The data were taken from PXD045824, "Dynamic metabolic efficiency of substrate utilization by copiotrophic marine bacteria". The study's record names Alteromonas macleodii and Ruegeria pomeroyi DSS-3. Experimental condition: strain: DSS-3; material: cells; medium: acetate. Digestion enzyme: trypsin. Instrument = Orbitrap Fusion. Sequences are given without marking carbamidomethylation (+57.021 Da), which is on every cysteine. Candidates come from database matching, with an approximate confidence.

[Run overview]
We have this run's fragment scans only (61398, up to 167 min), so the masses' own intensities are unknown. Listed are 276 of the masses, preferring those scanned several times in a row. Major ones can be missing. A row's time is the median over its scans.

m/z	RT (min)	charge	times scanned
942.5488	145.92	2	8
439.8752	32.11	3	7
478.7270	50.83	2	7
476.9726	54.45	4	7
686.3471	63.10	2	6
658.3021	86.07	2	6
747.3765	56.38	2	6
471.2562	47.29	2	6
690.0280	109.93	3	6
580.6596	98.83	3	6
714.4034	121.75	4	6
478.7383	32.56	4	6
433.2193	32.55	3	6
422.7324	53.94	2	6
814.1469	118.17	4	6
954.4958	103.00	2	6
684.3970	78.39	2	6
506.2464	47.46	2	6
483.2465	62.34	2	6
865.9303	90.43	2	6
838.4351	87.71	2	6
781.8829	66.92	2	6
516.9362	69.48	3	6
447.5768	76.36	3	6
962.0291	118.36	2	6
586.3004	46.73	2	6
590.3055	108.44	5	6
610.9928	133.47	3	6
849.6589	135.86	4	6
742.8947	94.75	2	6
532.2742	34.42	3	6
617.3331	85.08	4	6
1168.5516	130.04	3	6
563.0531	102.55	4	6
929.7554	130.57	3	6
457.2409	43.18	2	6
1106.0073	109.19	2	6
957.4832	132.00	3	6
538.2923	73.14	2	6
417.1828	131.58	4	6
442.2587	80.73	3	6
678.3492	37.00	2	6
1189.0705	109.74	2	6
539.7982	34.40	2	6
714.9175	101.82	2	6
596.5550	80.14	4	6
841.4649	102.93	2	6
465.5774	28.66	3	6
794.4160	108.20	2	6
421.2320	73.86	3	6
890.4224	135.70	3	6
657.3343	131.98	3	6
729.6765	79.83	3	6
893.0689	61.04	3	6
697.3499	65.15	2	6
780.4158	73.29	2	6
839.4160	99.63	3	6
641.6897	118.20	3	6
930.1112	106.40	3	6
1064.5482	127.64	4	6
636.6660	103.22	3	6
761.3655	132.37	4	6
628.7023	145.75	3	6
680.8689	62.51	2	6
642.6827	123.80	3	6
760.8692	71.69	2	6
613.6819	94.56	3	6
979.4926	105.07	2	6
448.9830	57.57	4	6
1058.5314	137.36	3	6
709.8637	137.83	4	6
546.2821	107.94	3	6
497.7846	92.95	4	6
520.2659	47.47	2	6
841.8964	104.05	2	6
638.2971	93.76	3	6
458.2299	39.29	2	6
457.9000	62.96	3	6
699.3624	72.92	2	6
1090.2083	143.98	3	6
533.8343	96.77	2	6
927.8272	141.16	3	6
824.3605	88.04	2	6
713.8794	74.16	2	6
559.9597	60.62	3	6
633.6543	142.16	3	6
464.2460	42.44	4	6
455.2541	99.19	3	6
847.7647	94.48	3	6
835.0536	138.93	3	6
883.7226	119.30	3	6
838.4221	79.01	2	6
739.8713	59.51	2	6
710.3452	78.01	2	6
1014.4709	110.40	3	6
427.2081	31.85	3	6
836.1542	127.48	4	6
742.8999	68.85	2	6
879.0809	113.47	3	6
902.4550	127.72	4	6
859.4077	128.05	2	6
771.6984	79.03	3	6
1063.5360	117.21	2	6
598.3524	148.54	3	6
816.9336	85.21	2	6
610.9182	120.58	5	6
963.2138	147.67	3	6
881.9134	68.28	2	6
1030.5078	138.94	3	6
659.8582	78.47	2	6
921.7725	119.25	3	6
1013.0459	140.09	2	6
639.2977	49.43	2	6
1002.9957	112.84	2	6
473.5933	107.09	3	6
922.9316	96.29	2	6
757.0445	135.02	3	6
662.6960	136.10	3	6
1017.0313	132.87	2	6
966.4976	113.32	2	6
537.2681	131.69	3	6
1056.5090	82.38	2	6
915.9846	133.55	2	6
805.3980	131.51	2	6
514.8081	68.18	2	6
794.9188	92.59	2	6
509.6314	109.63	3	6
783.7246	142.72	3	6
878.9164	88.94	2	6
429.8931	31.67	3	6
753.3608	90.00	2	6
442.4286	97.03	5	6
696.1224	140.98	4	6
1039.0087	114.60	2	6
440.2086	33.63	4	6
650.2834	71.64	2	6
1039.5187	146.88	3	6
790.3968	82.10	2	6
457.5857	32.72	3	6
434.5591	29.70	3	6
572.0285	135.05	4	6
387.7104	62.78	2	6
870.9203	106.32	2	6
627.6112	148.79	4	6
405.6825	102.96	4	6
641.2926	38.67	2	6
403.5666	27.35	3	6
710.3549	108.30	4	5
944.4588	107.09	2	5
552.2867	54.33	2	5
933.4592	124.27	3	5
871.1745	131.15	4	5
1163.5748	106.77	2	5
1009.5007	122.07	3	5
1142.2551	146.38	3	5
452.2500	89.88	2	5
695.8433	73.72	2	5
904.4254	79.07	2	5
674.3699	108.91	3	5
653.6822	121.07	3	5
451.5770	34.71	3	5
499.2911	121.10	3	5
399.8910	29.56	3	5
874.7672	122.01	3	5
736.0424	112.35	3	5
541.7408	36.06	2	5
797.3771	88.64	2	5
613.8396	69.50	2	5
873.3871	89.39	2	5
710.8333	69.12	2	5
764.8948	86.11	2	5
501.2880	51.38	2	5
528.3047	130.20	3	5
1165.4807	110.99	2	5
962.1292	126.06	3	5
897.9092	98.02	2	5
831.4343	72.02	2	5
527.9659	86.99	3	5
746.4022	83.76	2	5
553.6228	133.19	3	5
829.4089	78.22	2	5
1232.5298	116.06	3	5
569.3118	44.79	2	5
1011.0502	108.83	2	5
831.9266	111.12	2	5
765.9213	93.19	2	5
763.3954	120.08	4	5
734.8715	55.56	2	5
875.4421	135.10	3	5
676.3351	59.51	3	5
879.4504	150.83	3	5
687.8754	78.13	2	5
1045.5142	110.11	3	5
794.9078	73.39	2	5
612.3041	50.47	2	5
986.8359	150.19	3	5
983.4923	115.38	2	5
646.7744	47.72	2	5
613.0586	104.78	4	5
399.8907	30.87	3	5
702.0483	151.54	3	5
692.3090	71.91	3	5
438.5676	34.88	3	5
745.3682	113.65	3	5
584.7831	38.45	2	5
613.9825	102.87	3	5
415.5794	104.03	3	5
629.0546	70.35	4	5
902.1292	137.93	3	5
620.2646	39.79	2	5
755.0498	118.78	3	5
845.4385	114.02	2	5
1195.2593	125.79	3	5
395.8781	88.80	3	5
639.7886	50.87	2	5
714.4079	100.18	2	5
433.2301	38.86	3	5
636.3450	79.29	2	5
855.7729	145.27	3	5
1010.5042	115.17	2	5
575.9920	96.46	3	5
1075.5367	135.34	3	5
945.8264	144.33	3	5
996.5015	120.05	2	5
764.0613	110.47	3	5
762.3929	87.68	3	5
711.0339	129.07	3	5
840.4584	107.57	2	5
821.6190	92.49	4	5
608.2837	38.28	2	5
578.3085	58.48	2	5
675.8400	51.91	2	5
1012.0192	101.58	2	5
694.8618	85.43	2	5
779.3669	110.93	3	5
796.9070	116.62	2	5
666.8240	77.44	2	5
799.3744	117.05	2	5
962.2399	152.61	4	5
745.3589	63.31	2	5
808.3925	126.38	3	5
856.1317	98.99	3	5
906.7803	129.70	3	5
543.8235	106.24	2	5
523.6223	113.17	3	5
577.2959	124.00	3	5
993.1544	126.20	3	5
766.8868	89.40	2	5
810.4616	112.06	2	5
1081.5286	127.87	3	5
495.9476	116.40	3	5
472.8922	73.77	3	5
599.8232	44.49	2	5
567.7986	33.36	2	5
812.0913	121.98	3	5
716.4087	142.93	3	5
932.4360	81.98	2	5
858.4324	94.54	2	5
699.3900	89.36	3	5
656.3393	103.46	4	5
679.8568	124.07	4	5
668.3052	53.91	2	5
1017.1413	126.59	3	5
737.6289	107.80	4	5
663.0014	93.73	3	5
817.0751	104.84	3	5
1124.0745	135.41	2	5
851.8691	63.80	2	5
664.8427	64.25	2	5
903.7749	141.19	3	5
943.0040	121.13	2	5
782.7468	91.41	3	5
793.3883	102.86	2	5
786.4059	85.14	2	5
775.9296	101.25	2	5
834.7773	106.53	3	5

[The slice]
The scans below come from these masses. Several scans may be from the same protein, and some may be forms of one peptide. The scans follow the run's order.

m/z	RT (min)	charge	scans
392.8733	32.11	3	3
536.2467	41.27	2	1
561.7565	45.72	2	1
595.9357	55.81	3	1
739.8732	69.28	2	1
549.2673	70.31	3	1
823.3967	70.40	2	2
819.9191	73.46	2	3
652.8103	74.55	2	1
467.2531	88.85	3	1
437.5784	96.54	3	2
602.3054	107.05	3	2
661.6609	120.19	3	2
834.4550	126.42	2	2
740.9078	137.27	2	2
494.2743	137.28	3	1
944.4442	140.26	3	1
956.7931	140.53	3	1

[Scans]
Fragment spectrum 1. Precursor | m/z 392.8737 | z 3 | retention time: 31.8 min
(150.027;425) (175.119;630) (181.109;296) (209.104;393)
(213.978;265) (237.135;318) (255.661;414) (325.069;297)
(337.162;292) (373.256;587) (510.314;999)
Assignments: 175.119: y1, 181.109: a2, 209.104: b2, 237.135: VH internal, 255.661: y4++, 337.162: b3, 373.256: y3, 510.314: y4
Proposed peptides: {"HAQCAVHVVR": 0.99}
Source protein: Universal stress family protein (SPO0463, Q5LW79)

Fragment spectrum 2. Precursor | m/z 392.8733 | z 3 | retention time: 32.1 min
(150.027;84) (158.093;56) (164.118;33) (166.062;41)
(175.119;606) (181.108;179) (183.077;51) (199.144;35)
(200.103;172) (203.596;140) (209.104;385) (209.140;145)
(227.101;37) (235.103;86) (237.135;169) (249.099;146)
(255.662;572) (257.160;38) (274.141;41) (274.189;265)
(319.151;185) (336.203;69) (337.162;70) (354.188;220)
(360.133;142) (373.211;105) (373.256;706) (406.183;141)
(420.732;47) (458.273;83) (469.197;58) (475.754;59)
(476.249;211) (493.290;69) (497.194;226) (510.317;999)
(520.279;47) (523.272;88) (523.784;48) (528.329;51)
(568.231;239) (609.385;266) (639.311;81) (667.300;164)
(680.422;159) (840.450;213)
The same precursor as scan 1 and at about the same time. Shared peaks include scan 1's b2, b3, y1, y3, y4 and y4++.
Assignments: 158.093: y1-NH3, 175.119: y1, 181.108: a2, 199.144: VV internal, 200.103: AQ internal, 209.104: b2, 209.140: VH-CO internal, 237.135: VH internal, 249.099: b4++, 255.662: y4++, 257.160: y2-NH3, 274.189: y2, 319.151: b3-H2O, 336.203: VHV internal, 337.162: b3, 360.133: AQC internal, 373.256: y3, 420.732: y7++, 469.197: a4, 476.249: y8-NH3++, 493.290: y4-NH3, 497.194: b4, 510.317: y4, 520.279: y9++, 568.231: b5, 609.385: y5, 667.300: b6, 680.422: y6, 840.450: y7
Proposed peptides: {"HAQCAVHVVR": 0.99}
Source protein: Universal stress family protein (SPO0463, Q5LW79)

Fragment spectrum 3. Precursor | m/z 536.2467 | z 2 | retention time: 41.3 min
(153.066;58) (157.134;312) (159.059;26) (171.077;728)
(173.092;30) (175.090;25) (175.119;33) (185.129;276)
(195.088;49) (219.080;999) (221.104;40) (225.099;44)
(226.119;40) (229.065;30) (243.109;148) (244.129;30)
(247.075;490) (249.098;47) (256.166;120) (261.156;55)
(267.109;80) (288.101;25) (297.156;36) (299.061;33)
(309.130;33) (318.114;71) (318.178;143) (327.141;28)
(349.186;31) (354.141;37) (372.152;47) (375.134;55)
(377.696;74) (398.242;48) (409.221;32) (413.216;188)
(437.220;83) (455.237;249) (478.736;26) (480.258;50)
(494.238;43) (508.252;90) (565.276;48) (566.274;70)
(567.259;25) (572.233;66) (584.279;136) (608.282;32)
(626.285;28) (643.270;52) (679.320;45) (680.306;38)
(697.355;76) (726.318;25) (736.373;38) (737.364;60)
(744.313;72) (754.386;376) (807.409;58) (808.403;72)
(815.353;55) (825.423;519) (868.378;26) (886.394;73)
Assignments: 195.088: HG internal, 219.080: a2, 229.065: b2-H2O, 244.129: y2-NH3, 247.075: b2, 249.098: EH-H2O internal, 261.156: y2, 267.109: EH internal, 309.130: HGN internal, 318.114: b3, 318.178: y3, 349.186: y6++, 375.134: b4, 377.696: y7++, 413.216: y8++, 455.237: y4, 478.736: y9++, 566.274: y5-H2O, 567.259: y5-NH3, 584.279: y5, 736.373: y7-H2O, 737.364: y7-NH3, 754.386: y7, 807.409: y8-H2O, 808.403: y8-NH3, 825.423: y8
Proposed peptides: {"DMAGLEHGNK": 0.99}
Source protein: Uncharacterized protein (SPO1034, Q5LUL9)
Apparently also in the isolation window: ALAATAAEEHS [z=2] - 185.129: b2, 243.109: y2, 256.166: b3, 372.152: y3, 572.233: y5, 643.270: y6, 744.313: y7, 815.353: y8, 886.394: y9

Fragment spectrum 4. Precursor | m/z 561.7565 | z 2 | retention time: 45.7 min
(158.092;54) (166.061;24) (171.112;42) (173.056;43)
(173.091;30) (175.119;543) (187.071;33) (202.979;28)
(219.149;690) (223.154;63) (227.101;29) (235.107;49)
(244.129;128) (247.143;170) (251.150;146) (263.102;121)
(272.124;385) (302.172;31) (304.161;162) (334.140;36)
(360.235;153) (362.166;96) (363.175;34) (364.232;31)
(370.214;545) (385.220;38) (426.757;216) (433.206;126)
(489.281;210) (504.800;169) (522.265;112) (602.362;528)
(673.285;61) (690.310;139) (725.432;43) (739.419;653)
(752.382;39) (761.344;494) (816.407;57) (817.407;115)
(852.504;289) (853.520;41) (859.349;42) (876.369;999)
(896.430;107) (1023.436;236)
Assignments: 158.092: y1-NH3, 175.119: y1, 187.071: DA internal, 219.149: a2, 235.107: FD-CO internal, 247.143: b2, 263.102: FD internal, 304.161: y2, 334.140: FDA internal, 433.206: b4, 673.285: b6-NH3, 690.310: b6, 761.344: y6, 859.349: y7-NH3, 876.369: y7, 1023.436: y8
Proposed peptides: {"VFDAQEEER": 0.99}
Source protein: Oxygen sensor histidine kinase NreB (SPO2574, Q5LQB8)
Apparently also in the isolation window: DGVIHLEGKR [z=2] - 173.056: b2, 272.124: b3, 360.235: y3, 489.281: y4, 522.265: b5, 602.362: y5, 739.419: y6, 852.504: y7

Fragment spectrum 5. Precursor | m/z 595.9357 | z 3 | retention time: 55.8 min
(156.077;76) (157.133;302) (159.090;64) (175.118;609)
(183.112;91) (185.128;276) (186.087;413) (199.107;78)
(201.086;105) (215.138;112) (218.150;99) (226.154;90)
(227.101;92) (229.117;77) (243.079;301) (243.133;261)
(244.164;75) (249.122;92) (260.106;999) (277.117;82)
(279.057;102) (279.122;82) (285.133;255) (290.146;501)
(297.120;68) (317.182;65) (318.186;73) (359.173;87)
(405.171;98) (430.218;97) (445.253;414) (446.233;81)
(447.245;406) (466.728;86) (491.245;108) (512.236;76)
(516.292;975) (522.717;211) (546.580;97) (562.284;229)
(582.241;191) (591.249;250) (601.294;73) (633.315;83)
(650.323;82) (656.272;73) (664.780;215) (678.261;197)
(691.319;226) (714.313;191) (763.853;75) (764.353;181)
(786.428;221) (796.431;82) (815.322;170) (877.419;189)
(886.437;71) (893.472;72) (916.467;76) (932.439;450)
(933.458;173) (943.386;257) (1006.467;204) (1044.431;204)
Assignments: 175.118: y1, 243.079: b2-NH3, 260.106: b2, 290.146: y2, 359.173: b3, 405.171: y3, 522.717: y10++, 582.241: y11-H2O++, 591.249: y11++, 656.272: y12-NH3++, 664.780: y12++, 678.261: y6, 691.319: b13++, 714.313: y13++, 763.853: y14++, 815.322: y7, 943.386: y9, 1044.431: y10
Proposed peptides: {"MQVVFHTGAHGTDDDR": 0.99}
Source protein: Uncharacterized protein (SPO1034, Q5LUL9)

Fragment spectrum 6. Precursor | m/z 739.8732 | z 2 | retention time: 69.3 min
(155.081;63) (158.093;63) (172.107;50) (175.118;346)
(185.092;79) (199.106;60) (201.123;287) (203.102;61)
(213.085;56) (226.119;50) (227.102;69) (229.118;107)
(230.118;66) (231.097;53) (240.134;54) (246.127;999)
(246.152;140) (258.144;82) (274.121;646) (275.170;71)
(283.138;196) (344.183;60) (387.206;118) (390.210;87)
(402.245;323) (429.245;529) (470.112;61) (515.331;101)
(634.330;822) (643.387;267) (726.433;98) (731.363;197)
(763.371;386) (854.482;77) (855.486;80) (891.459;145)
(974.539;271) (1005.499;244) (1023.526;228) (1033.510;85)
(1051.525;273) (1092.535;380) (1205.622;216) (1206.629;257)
Assignments: 158.093: y1-NH3, 175.118: y1, 199.106: EP-CO internal, 201.123: LS internal, 227.102: EP internal, 240.134: KE-H2O internal, 246.127: a2, 258.144: KE internal, 274.121: b2, 387.206: b3, 390.210: y3, 634.330: y5, 731.363: prec-NH3++, 763.371: y6, 891.459: y7, 1005.499: y8, 1092.535: y9, 1205.622: y10, 1206.629: y10 13C
Proposed peptides: {"CLLSNKEPFSQR": 0.99}
Source protein: Uncharacterized protein (SPO1034, Q5LUL9)

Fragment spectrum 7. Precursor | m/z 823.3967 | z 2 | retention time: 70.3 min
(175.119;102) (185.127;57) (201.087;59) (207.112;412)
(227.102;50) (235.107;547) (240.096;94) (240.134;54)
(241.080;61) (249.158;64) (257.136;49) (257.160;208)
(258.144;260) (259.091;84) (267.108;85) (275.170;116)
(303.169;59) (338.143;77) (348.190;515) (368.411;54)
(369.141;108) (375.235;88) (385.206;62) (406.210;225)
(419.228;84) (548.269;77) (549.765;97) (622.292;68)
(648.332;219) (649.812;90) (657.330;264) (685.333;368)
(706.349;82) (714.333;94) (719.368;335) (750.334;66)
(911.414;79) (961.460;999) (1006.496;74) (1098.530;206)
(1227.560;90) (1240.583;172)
Assignments: 185.127: LA internal, 201.087: AE internal, 207.112: a2, 227.102: PE internal, 235.107: b2, 257.160: y2-H2O, 258.144: y2-NH3, 267.108: EH internal, 275.170: y2, 338.143: AEH internal, 348.190: b3, 406.210: y3, 419.228: b4, 548.269: b5, 549.765: y9++, 622.292: y5, 649.812: y11++, 657.330: a6, 685.333: b6, 706.349: y12++, 750.334: b13++, 911.414: b8, 961.460: y8, 1006.496: b9-H2O, 1098.530: y9, 1227.560: y10, 1240.583: b11
Proposed peptides: {"AYLAEHPELSEMQK": 0.99}
Source protein: Uncharacterized protein (SPO1034, Q5LUL9)

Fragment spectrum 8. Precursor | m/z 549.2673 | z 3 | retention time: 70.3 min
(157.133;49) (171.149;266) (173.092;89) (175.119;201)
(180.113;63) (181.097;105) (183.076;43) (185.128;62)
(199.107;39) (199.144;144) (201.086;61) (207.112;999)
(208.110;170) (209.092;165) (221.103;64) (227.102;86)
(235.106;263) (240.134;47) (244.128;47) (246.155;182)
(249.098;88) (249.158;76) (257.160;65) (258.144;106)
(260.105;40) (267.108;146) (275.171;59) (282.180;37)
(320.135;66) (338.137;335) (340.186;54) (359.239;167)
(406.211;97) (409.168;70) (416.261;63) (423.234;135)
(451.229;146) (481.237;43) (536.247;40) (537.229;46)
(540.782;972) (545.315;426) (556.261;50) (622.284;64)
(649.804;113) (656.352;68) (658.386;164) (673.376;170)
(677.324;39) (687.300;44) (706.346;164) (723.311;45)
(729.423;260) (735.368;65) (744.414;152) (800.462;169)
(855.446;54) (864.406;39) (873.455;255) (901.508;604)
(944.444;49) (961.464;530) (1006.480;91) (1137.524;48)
The same neutral mass as scan 7, in a different charge state and at about the same time. Shared peaks include scan 7's b2, y2, y3, y5, y8, y11++ and y12++.
Assignments: 207.112: a2, 235.106: b2, 257.160: y2-H2O, 258.144: y2-NH3, 275.171: y2, 340.186: PEL internal, 406.211: y3, 451.229: LAEH internal, 481.237: y8++, 556.261: PELSE internal, 622.284: y5, 649.804: y11++, 687.300: PELSEM internal, 706.346: y12++, 735.368: y6, 864.406: y7, 944.444: y8-NH3, 961.464: y8
Proposed peptides: {"AYLAEHPELSEMQK": 0.99}
Source protein: Uncharacterized protein (SPO1034, Q5LUL9)
Apparently also in the isolation window: QPEAQWLAR [z=2] - 175.119: y1, 246.155: y2, 359.239: y3, 545.315: y4, 673.376: y5, 744.414: y6, 873.455: y7

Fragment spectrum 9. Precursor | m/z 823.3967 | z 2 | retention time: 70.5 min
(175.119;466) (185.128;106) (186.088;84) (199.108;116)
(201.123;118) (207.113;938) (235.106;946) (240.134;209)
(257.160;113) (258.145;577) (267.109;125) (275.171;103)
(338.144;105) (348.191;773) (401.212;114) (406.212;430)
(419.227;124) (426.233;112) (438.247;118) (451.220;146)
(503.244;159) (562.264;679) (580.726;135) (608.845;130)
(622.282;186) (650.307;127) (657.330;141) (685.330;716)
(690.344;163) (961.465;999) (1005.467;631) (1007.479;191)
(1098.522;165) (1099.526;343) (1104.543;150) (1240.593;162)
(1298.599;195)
The same precursor as scan 7 and at about the same time. Recurring here: that scan's b4, b6, b11, y2, y3, y5, y8 and y9.
Assignments: 185.128: LA internal, 201.123: LS internal, 207.113: a2, 235.106: b2, 257.160: y2-H2O, 258.145: y2-NH3, 267.109: EH internal, 275.171: y2, 338.144: AEH internal, 348.191: b3, 406.212: y3, 419.227: b4, 622.282: y5, 657.330: a6, 685.330: b6, 961.465: y8, 1098.522: y9, 1240.593: b11, 1298.599: y11
Proposed peptides: {"AYLAEHPELSEMQK": 0.99}
Source protein: Uncharacterized protein (SPO1034, Q5LUL9)

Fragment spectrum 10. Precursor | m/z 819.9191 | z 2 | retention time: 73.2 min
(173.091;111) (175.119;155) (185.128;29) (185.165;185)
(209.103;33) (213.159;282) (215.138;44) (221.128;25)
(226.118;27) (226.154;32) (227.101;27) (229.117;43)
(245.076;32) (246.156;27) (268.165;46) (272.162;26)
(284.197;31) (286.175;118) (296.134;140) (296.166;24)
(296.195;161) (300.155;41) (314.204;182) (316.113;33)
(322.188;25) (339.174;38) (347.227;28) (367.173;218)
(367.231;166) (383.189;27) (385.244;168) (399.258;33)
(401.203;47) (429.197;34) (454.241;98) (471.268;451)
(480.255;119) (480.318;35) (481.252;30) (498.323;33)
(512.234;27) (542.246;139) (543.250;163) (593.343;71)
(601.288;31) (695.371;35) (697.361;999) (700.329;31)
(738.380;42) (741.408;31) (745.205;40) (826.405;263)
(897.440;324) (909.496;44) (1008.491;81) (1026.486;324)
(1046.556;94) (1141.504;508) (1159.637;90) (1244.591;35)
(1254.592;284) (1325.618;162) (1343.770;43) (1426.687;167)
Assignments: 173.091: TA internal, 175.119: y1, 185.128: AL internal, 185.165: a2, 213.159: b2, 215.138: LT internal, 226.118: PQ internal, 227.101: EP internal, 229.117: LD internal, 245.076: DE internal, 246.156: y2, 268.165: LTA-H2O internal, 286.175: LTA internal, 296.195: b3-H2O, 300.155: ALD internal, 314.204: b3, 316.113: DEA internal, 367.231: b4-H2O, 385.244: b4, 399.258: LTAL internal, 401.203: TALD internal, 429.197: ALDE internal, 454.241: y4-NH3, 471.268: y4, 480.318: b5-H2O, 498.323: b5, 697.361: y6, 826.405: y7, 897.440: y8, 1026.486: y9, 1141.504: y10, 1254.592: y11, 1325.618: y12, 1426.687: y13
Proposed peptides: {"VLTALDEAEPEPQAR": 0.99}
Source protein: Uncharacterized protein (SPO1034, Q5LUL9)

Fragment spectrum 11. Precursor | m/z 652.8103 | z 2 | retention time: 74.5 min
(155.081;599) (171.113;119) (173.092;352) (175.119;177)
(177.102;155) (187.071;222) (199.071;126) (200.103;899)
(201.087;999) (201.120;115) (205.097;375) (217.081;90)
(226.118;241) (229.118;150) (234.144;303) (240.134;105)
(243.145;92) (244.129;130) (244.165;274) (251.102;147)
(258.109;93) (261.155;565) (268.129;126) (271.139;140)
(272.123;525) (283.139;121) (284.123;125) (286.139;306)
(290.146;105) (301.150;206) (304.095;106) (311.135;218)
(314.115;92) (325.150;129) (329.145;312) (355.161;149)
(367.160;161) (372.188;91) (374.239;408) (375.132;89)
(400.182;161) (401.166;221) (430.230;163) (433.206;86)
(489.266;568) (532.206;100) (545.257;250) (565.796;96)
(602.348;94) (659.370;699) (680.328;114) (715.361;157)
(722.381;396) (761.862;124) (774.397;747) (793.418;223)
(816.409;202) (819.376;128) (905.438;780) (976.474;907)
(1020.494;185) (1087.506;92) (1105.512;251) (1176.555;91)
Assignments: 171.113: GI internal, 173.092: AE-CO internal, 200.103: b3, 201.087: AE internal, 229.118: ID internal, 243.145: y2-H2O, 244.129: y2-NH3, 261.155: y2, 272.123: AAE internal, 301.150: a4, 304.095: MDG internal, 311.135: b4-H2O, 329.145: b4, 372.188: a5, 374.239: y3, 375.132: AMDG internal, 400.182: b5, 401.166: DGID internal, 489.266: y4, 602.348: y5, 659.370: y6, 774.397: y7, 905.438: y8, 976.474: y9, 1087.506: y10-H2O, 1105.512: y10, 1176.555: y11
Proposed peptides: {"GAAEAMDGIDLNK": 0.99}
Source protein: Uncharacterized protein (SPO1034, Q5LUL9)
Apparently also in the isolation window: EGVGFTGIDGEPK [z=2] - 187.071: b2, 244.165: y2, 286.139: b3, 430.230: y4, 545.257: y5, 715.361: y7, 816.409: y8, 1020.494: y10

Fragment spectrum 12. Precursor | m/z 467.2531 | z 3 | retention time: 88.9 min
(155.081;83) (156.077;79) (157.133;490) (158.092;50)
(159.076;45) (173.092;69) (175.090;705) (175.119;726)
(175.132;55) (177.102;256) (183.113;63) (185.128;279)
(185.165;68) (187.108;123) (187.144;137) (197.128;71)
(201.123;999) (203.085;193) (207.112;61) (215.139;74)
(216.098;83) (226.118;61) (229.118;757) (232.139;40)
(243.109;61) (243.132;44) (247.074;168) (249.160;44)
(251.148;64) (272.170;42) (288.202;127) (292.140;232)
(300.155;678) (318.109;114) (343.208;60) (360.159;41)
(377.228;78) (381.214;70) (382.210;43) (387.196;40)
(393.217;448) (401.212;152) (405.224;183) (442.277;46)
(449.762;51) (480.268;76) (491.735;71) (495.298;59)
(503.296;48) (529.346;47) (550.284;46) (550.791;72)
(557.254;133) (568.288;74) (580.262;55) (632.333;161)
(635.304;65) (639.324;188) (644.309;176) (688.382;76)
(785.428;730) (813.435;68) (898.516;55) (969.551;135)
Assignments: 175.090: a2, 201.123: y2-NH3, 203.085: b2, 292.140: PGH internal, 300.155: DIA internal, 318.109: b3, 360.159: MDI internal, 381.214: y3, 393.217: y7++, 405.224: LPGH internal, 449.762: y8++, 568.288: PGHLY internal, 639.324: PGHLYA internal, 688.382: y6, 785.428: y7, 898.516: y8, 969.551: y9
Proposed peptides: {"AMDIALPGHLYAK": 0.99}
Source protein: Mandelate racemase/muconate lactonizing enzyme, putative (SPO1594, Q5LT20)

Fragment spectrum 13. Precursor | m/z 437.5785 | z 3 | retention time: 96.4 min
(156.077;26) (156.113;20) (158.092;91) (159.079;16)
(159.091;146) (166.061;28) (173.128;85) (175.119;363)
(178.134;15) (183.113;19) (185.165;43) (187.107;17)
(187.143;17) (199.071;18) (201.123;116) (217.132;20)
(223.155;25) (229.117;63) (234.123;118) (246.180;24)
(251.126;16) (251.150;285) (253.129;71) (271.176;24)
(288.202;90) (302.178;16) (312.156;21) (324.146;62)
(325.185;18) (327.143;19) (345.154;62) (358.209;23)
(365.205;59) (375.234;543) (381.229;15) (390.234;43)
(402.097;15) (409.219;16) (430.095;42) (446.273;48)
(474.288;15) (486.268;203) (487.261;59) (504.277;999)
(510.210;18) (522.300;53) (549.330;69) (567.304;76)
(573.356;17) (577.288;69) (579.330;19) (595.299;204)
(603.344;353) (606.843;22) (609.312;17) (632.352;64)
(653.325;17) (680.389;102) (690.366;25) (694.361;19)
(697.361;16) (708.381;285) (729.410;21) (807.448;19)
Assignments: 158.092: y1-NH3, 159.091: Imm-W, 173.128: SI-CO internal, 175.119: y1, 183.113: SI-H2O internal, 201.123: SI internal, 223.155: a2, 229.117: VE internal, 251.150: b2, 271.176: y2-NH3, 288.202: y2, 302.178: y5++, 324.146: HW internal, 327.143: WTG-H2O internal, 345.154: WTG internal, 358.209: y3-NH3, 375.234: y3, 486.268: y4-H2O, 504.277: y4, 567.304: a5, 577.288: b5-H2O, 595.299: b5, 603.344: y5, 680.389: a6, 690.366: b6-H2O, 708.381: b6, 807.448: b7
Proposed peptides: {"LHWTGLVESIR": 0.99}
Source protein: Uncharacterized protein (SPO1034, Q5LUL9)

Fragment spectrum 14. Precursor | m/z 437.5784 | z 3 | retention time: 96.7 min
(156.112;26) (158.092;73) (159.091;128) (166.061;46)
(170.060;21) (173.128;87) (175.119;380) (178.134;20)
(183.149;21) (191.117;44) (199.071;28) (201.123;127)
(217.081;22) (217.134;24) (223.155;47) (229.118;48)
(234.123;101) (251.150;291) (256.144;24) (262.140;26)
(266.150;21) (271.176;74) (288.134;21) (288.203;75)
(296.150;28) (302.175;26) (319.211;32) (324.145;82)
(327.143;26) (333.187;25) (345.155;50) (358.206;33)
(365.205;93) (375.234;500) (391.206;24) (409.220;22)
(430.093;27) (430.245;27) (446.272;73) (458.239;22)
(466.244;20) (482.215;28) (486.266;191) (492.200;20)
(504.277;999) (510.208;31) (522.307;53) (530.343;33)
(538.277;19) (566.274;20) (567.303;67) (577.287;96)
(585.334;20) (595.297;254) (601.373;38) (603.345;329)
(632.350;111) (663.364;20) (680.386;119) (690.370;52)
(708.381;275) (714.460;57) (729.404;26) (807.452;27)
The same precursor as scan 13 and at about the same time. Shared peaks include scan 13's b6, b7, y1, y2, y3, y4, y5 and y5++.
Assignments: 158.092: y1-NH3, 159.091: Imm-W, 173.128: SI-CO internal, 175.119: y1, 199.071: ES-H2O internal, 201.123: SI internal, 217.081: ES internal, 223.155: a2, 229.118: VE internal, 251.150: b2, 271.176: y2-NH3, 288.134: WT internal, 288.203: y2, 296.150: HW-CO internal, 302.175: y5++, 324.145: HW internal, 327.143: WTG-H2O internal, 345.155: WTG internal, 358.206: y3-NH3, 375.234: y3, 458.239: WTGL internal, 482.215: HWTG internal, 486.266: y4-H2O, 504.277: y4, 538.277: b4, 567.303: a5, 577.287: b5-H2O, 585.334: y5-H2O, 595.297: b5, 603.345: y5, 680.386: a6, 690.370: b6-H2O, 708.381: b6, 807.452: b7
Proposed peptides: {"LHWTGLVESIR": 0.99}
Source protein: Uncharacterized protein (SPO1034, Q5LUL9)

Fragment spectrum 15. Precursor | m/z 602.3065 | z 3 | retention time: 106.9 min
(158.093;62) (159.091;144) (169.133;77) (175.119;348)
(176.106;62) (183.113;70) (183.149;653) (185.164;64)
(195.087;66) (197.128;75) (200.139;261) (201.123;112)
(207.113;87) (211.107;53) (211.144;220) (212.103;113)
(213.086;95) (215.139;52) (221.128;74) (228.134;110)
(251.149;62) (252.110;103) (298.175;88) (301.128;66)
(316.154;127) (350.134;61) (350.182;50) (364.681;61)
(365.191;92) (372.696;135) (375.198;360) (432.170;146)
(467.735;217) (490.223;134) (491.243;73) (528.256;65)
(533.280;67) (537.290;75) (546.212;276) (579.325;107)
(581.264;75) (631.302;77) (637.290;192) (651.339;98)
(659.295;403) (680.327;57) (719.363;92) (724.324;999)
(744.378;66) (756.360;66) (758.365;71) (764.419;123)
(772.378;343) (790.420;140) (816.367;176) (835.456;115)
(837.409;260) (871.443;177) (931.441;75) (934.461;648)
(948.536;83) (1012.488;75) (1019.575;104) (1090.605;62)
Assignments: 158.093: y1-NH3, 169.133: VP-CO internal, 175.119: y1, 183.113: IS-H2O internal, 183.149: PI-CO internal, 197.128: VP internal, 200.139: NI-CO internal, 201.123: IS internal, 211.144: PI internal, 228.134: NI internal, 252.110: HN internal, 298.175: PIS internal, 301.128: YH internal, 350.134: SFD internal, 365.191: HNI internal, 375.198: y3, 432.170: b3, 467.735: y8++, 490.223: y4, 528.256: YHNI internal, 546.212: b4, 631.302: a5, 637.290: y5, 659.295: b5, 724.324: y6, 772.378: b6, 837.409: y7, 871.443: b7, 934.461: y8
Proposed peptides: {"MYHNILVPISFDAER": 0.99}
Source protein: Universal stress family protein (SPO0463, Q5LW79)

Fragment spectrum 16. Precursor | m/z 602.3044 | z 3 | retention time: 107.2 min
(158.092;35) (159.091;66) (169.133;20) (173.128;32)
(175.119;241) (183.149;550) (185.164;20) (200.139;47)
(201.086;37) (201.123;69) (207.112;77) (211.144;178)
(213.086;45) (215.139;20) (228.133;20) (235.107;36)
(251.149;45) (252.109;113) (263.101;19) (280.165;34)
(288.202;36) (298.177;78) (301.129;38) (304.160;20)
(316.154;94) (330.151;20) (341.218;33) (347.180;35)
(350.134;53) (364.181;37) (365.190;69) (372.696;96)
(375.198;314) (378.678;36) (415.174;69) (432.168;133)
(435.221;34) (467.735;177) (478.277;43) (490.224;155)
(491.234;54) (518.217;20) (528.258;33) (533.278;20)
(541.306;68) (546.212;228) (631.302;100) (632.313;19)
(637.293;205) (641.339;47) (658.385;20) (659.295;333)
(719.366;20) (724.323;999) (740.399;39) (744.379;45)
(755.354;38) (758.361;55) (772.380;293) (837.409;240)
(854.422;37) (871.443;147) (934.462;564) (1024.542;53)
The same precursor as scan 15 and at about the same time. The peaks in common include that scan's y1, y3, y4, y5, y6, y7, y8 and y8++.
Assignments: 158.092: y1-NH3, 173.128: IS-CO internal, 175.119: y1, 183.149: PI-CO internal, 200.139: NI-CO internal, 201.086: AE internal, 201.123: IS internal, 207.112: SF-CO internal, 211.144: PI internal, 228.133: NI internal, 235.107: SF internal, 252.109: HN internal, 263.101: FD internal, 280.165: PIS-H2O internal, 298.177: PIS internal, 301.129: YH internal, 304.160: y2, 330.151: b5++, 341.218: NIL internal, 350.134: SFD internal, 365.190: HNI internal, 375.198: y3, 415.174: YHN internal, 432.168: b3, 467.735: y8++, 478.277: HNIL internal, 490.224: y4, 518.217: a4, 528.258: YHNI internal, 546.212: b4, 631.302: a5, 637.293: y5, 659.295: b5, 724.323: y6, 744.379: a6, 755.354: b6-NH3, 772.380: b6, 837.409: y7, 854.422: b7-NH3, 871.443: b7, 934.462: y8
Proposed peptides: {"MYHNILVPISFDAER": 0.99}
Source protein: Universal stress family protein (SPO0463, Q5LW79)

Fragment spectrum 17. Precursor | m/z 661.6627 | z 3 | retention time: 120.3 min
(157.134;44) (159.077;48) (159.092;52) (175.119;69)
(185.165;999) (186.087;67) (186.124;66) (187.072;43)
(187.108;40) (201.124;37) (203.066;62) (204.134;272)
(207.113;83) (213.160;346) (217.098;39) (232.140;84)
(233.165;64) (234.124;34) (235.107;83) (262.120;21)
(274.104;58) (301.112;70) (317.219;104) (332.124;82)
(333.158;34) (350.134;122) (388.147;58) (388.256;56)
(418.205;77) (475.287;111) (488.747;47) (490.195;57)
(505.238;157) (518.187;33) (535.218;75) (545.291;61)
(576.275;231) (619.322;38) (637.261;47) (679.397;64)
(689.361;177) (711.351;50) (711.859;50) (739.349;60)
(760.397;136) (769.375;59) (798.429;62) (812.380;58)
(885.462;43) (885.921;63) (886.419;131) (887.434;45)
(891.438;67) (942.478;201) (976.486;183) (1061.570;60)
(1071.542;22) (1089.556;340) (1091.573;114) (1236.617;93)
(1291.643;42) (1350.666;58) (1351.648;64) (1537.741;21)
Assignments: 159.077: SA internal, 159.092: Imm-W, 185.165: a2, 186.087: AN internal, 186.124: y2-H2O, 187.072: DA internal, 187.108: y2-NH3, 203.066: SD internal, 204.134: y2, 207.113: FS-CO internal, 213.160: b2, 217.098: FS-H2O internal, 234.124: NF-CO internal, 235.107: FS internal, 262.120: NF internal, 274.104: SDA internal, 301.112: DAN internal, 317.219: y3, 332.124: FSD-H2O internal, 333.158: ANF internal, 350.134: FSD internal, 388.147: SDAN internal, 388.256: y4, 475.287: y5, 711.351: y13++, 711.859: y13++ 13C, 798.429: y7, 812.380: y15++, 885.462: y8, 885.921: y16++, 886.419: y16++ 13C, 942.478: y9, 1071.542: y10-H2O, 1089.556: y10, 1236.617: y11, 1350.666: y12
Proposed peptides: {"VIFSDANFFGSHWSALGK": 0.99}
Source protein: Uncharacterized protein (SPO1034, Q5LUL9)

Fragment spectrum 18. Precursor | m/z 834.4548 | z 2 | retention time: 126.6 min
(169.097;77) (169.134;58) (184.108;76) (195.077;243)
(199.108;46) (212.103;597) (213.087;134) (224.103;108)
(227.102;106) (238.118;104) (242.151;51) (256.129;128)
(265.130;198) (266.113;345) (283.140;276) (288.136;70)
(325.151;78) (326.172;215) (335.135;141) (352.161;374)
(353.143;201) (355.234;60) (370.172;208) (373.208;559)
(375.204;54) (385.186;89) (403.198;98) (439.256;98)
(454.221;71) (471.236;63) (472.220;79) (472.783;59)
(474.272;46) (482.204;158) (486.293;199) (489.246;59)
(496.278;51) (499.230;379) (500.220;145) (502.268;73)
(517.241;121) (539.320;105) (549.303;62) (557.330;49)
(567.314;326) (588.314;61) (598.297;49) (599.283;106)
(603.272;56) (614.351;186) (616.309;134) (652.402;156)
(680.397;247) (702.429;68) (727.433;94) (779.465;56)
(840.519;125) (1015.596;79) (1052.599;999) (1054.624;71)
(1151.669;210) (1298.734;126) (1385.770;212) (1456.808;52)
Assignments: 169.097: PA internal, 184.108: a2, 195.077: b2-NH3, 199.108: PE-CO internal, 212.103: b2, 213.087: PD internal, 227.102: PE internal, 238.118: PAS-H2O internal, 242.151: LGA internal, 256.129: PAS internal, 265.130: b3-H2O, 266.113: b3-NH3, 283.140: b3, 326.172: PDI internal, 352.161: b4-H2O, 353.143: b4-NH3, 355.234: ILGA internal, 370.172: b4, 373.208: y3, 403.198: PASF internal, 439.256: PDIL internal, 486.293: y4, 489.246: a5, 496.278: PDILG internal, 499.230: b5-H2O, 502.268: PASFV internal, 517.241: b5, 539.320: y5-H2O, 557.330: y5, 567.314: PDILGA internal, 588.314: a6, 598.297: b6-H2O, 599.283: b6-NH3, 614.351: y6, 616.309: b6, 727.433: y7, 840.519: y8, 1052.599: y10, 1151.669: y11, 1298.734: y12, 1385.770: y13, 1456.808: y14
Proposed peptides: {"NPASFVPDILGALPEK": 0.99}
Source protein: Uncharacterized protein (SPO1034, Q5LUL9)

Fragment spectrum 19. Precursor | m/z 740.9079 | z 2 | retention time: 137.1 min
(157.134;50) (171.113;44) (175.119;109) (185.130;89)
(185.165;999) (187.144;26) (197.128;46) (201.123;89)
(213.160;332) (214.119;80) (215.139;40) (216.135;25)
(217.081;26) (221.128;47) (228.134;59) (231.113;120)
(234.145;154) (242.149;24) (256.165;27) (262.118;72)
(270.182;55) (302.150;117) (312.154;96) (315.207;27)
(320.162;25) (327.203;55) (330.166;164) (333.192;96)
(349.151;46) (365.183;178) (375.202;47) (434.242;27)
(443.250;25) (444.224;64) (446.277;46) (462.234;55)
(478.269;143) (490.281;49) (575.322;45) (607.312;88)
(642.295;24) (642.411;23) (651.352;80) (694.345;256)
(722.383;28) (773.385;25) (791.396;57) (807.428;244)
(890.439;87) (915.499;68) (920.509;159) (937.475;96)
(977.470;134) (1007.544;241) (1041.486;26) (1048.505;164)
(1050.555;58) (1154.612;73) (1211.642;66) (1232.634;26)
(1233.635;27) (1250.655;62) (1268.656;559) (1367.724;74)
Assignments: 185.165: a2, 201.123: SL internal, 213.160: b2, 214.119: VGG internal, 216.135: y2-H2O, 217.081: SE internal, 234.145: y2, 262.118: GGF internal, 270.182: b3, 312.154: LSE-H2O internal, 327.203: b4, 330.166: LSE internal, 349.151: GGFS internal, 365.183: y3, 443.250: LLSE internal, 478.269: y4, 607.312: y5, 694.345: y6, 807.428: y7, 920.509: y8, 1007.544: y9, 1154.612: y10, 1211.642: y11, 1250.655: y12-H2O, 1268.656: y12, 1367.724: y13
Proposed peptides: {"IVGGFSLLSEIMSK": 0.99}
Source protein: Uncharacterized protein (SPO1034, Q5LUL9)

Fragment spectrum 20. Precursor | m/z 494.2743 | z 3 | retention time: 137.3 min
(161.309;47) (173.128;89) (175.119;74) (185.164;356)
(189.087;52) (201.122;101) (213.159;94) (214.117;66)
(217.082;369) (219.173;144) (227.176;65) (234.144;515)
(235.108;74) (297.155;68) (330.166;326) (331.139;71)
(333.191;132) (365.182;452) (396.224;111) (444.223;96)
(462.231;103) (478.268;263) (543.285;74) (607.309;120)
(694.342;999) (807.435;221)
Same neutral mass as scan 19, in a different charge state and at about the same time. Recurring here: that scan's b2, y2, y3, y4, y5 and y6.
Assignments: 173.128: SL-CO internal, 185.164: a2, 189.087: SE-CO internal, 201.122: SL internal, 213.159: b2, 214.117: VGG internal, 217.082: SE internal, 227.176: LL internal, 234.144: y2, 235.108: FS internal, 330.166: LSE internal, 365.182: y3, 478.268: y4, 607.309: y5, 694.342: y6
Proposed peptides: {"IVGGFSLLSEIMSK": 0.99}
Source protein: Uncharacterized protein (SPO1034, Q5LUL9)

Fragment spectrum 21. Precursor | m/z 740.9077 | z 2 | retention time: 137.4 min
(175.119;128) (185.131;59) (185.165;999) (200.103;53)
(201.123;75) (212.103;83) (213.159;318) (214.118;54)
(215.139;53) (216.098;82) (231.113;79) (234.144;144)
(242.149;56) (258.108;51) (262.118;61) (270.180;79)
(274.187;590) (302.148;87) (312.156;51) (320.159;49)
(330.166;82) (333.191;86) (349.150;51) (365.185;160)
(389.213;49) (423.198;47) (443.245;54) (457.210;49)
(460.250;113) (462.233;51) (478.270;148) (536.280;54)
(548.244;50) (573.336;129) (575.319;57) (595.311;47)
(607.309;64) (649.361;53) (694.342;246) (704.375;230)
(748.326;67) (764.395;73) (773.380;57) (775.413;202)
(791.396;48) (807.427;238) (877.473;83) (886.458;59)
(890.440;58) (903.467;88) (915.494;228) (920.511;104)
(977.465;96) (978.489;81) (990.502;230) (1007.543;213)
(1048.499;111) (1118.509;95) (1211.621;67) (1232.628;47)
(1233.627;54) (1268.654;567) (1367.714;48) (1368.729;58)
Same neutral mass as scan 20, in a different charge state and at about the same time. Recurring here: scan 20's b2, y2, y3, y4, y5 and y6.
Assignments: 185.165: a2, 201.123: SL internal, 213.159: b2, 214.118: VGG internal, 234.144: y2, 262.118: GGF internal, 270.180: b3, 312.156: LSE-H2O internal, 330.166: LSE internal, 365.185: y3, 478.270: y4, 607.309: y5, 694.342: y6, 807.427: y7, 920.511: y8, 1007.543: y9, 1211.621: y11, 1268.654: y12, 1367.714: y13
Proposed peptides: {"IVGGFSLLSEIMSK": 0.99}
Source protein: Uncharacterized protein (SPO1034, Q5LUL9)
Apparently also in the isolation window: FGSGAQAELQEISQAMLADVR [z=3] - 175.119: y1, 274.187: y2, 349.150: b4, 389.213: y3, 460.250: y4, 548.244: b6, 573.336: y5, 704.375: y6, 748.326: b8, 775.413: y7, 903.467: y8, 990.502: y9, 1118.509: b11, 1232.628: y11

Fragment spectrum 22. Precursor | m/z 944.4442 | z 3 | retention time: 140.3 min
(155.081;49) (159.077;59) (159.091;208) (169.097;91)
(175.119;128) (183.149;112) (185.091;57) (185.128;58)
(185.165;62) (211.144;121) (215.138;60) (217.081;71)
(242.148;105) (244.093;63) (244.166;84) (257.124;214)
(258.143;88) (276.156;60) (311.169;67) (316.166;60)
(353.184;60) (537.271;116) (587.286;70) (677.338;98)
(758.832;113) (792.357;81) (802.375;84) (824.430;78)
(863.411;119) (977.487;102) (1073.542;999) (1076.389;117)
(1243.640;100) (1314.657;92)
Assignments: 159.091: Imm-W, 175.119: y1, 183.149: PI-CO internal, 185.091: b2, 185.128: IA internal, 211.144: PI internal, 242.148: IAG internal, 257.124: AGQ internal, 537.271: y11++, 677.338: y7, 792.357: y8, 863.411: y9, 1073.542: y11, 1243.640: y13
Proposed peptides: {"SPIDMACWDIAGQAAGLPIADLMGGGSR via the M+1 peak": 0.75, "SPIDMACWDIAGQ(+0.98)AAGLPIADLMGGGSR": 0.15}
Source protein: Mandelate racemase/muconate lactonizing enzyme, putative (SPO1594, Q5LT20)

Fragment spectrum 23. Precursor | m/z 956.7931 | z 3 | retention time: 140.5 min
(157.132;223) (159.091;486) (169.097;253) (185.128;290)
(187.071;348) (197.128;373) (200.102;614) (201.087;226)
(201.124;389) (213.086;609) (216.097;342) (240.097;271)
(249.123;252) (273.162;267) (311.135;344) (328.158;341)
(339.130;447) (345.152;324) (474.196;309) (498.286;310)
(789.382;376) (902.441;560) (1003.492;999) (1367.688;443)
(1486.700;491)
Assignments: -
Proposed peptides: no confident match

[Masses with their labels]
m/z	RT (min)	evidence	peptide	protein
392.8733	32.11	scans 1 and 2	HAQCAVHVVR	Universal stress family protein (Q5LW79)
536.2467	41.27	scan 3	DMAGLEHGNK	Uncharacterized protein (Q5LUL9)
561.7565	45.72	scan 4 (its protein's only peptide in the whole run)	VFDAQEEER	Oxygen sensor histidine kinase NreB (Q5LQB8) (rests on one peptide)
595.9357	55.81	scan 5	MQVVFHTGAHGTDDDR	Uncharacterized protein (Q5LUL9)
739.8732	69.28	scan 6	CLLSNKEPFSQR	Uncharacterized protein (Q5LUL9)
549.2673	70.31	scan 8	AYLAEHPELSEMQK	Uncharacterized protein (Q5LUL9)
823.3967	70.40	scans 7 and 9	AYLAEHPELSEMQK	Uncharacterized protein (Q5LUL9)
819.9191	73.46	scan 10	VLTALDEAEPEPQAR	Uncharacterized protein (Q5LUL9)
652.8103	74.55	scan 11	GAAEAMDGIDLNK	Uncharacterized protein (Q5LUL9)
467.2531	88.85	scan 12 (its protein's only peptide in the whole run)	AMDIALPGHLYAK	Mandelate racemase/muconate lactonizing enzyme, putative (Q5LT20) (rests on one peptide)
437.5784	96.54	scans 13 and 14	LHWTGLVESIR	Uncharacterized protein (Q5LUL9)
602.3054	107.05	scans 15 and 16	MYHNILVPISFDAER	Universal stress family protein (Q5LW79)
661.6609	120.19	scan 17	VIFSDANFFGSHWSALGK	Uncharacterized protein (Q5LUL9)
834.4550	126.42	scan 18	NPASFVPDILGALPEK	Uncharacterized protein (Q5LUL9)
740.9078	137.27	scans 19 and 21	IVGGFSLLSEIMSK	Uncharacterized protein (Q5LUL9)
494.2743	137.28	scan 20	IVGGFSLLSEIMSK	Uncharacterized protein (Q5LUL9)
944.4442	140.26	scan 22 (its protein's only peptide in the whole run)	SPIDMACWDIAGQAAGLPIADLMGGGSR via the M+1 peak (uncertain)	Mandelate racemase/muconate lactonizing enzyme, putative (Q5LT20) (rests on one peptide)
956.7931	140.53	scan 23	unknown	-

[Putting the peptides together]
- Scans 1, 2, 15 and 16: 2 peptides of Universal stress family protein (SPO0463, Q5LW79). These scans cover residues 1-15 and 126-135 of its 135 residues.
- Scans 3, 5, 6, 7, 8, 9, 10, 11, 13, 14, 17, 18, 19, 20 and 21: 10 peptides of Uncharacterized protein (SPO1034, Q5LUL9). These scans cover residues 1-16, 20-31, 48-62, 78-95, 126-165, 191-214 and 222-235 of its 291 residues.
- Scans 12 and 22: 2 peptides of Mandelate racemase/muconate lactonizing enzyme, putative (SPO1594, Q5LT20). These scans cover residues 90-130 of its 368 residues.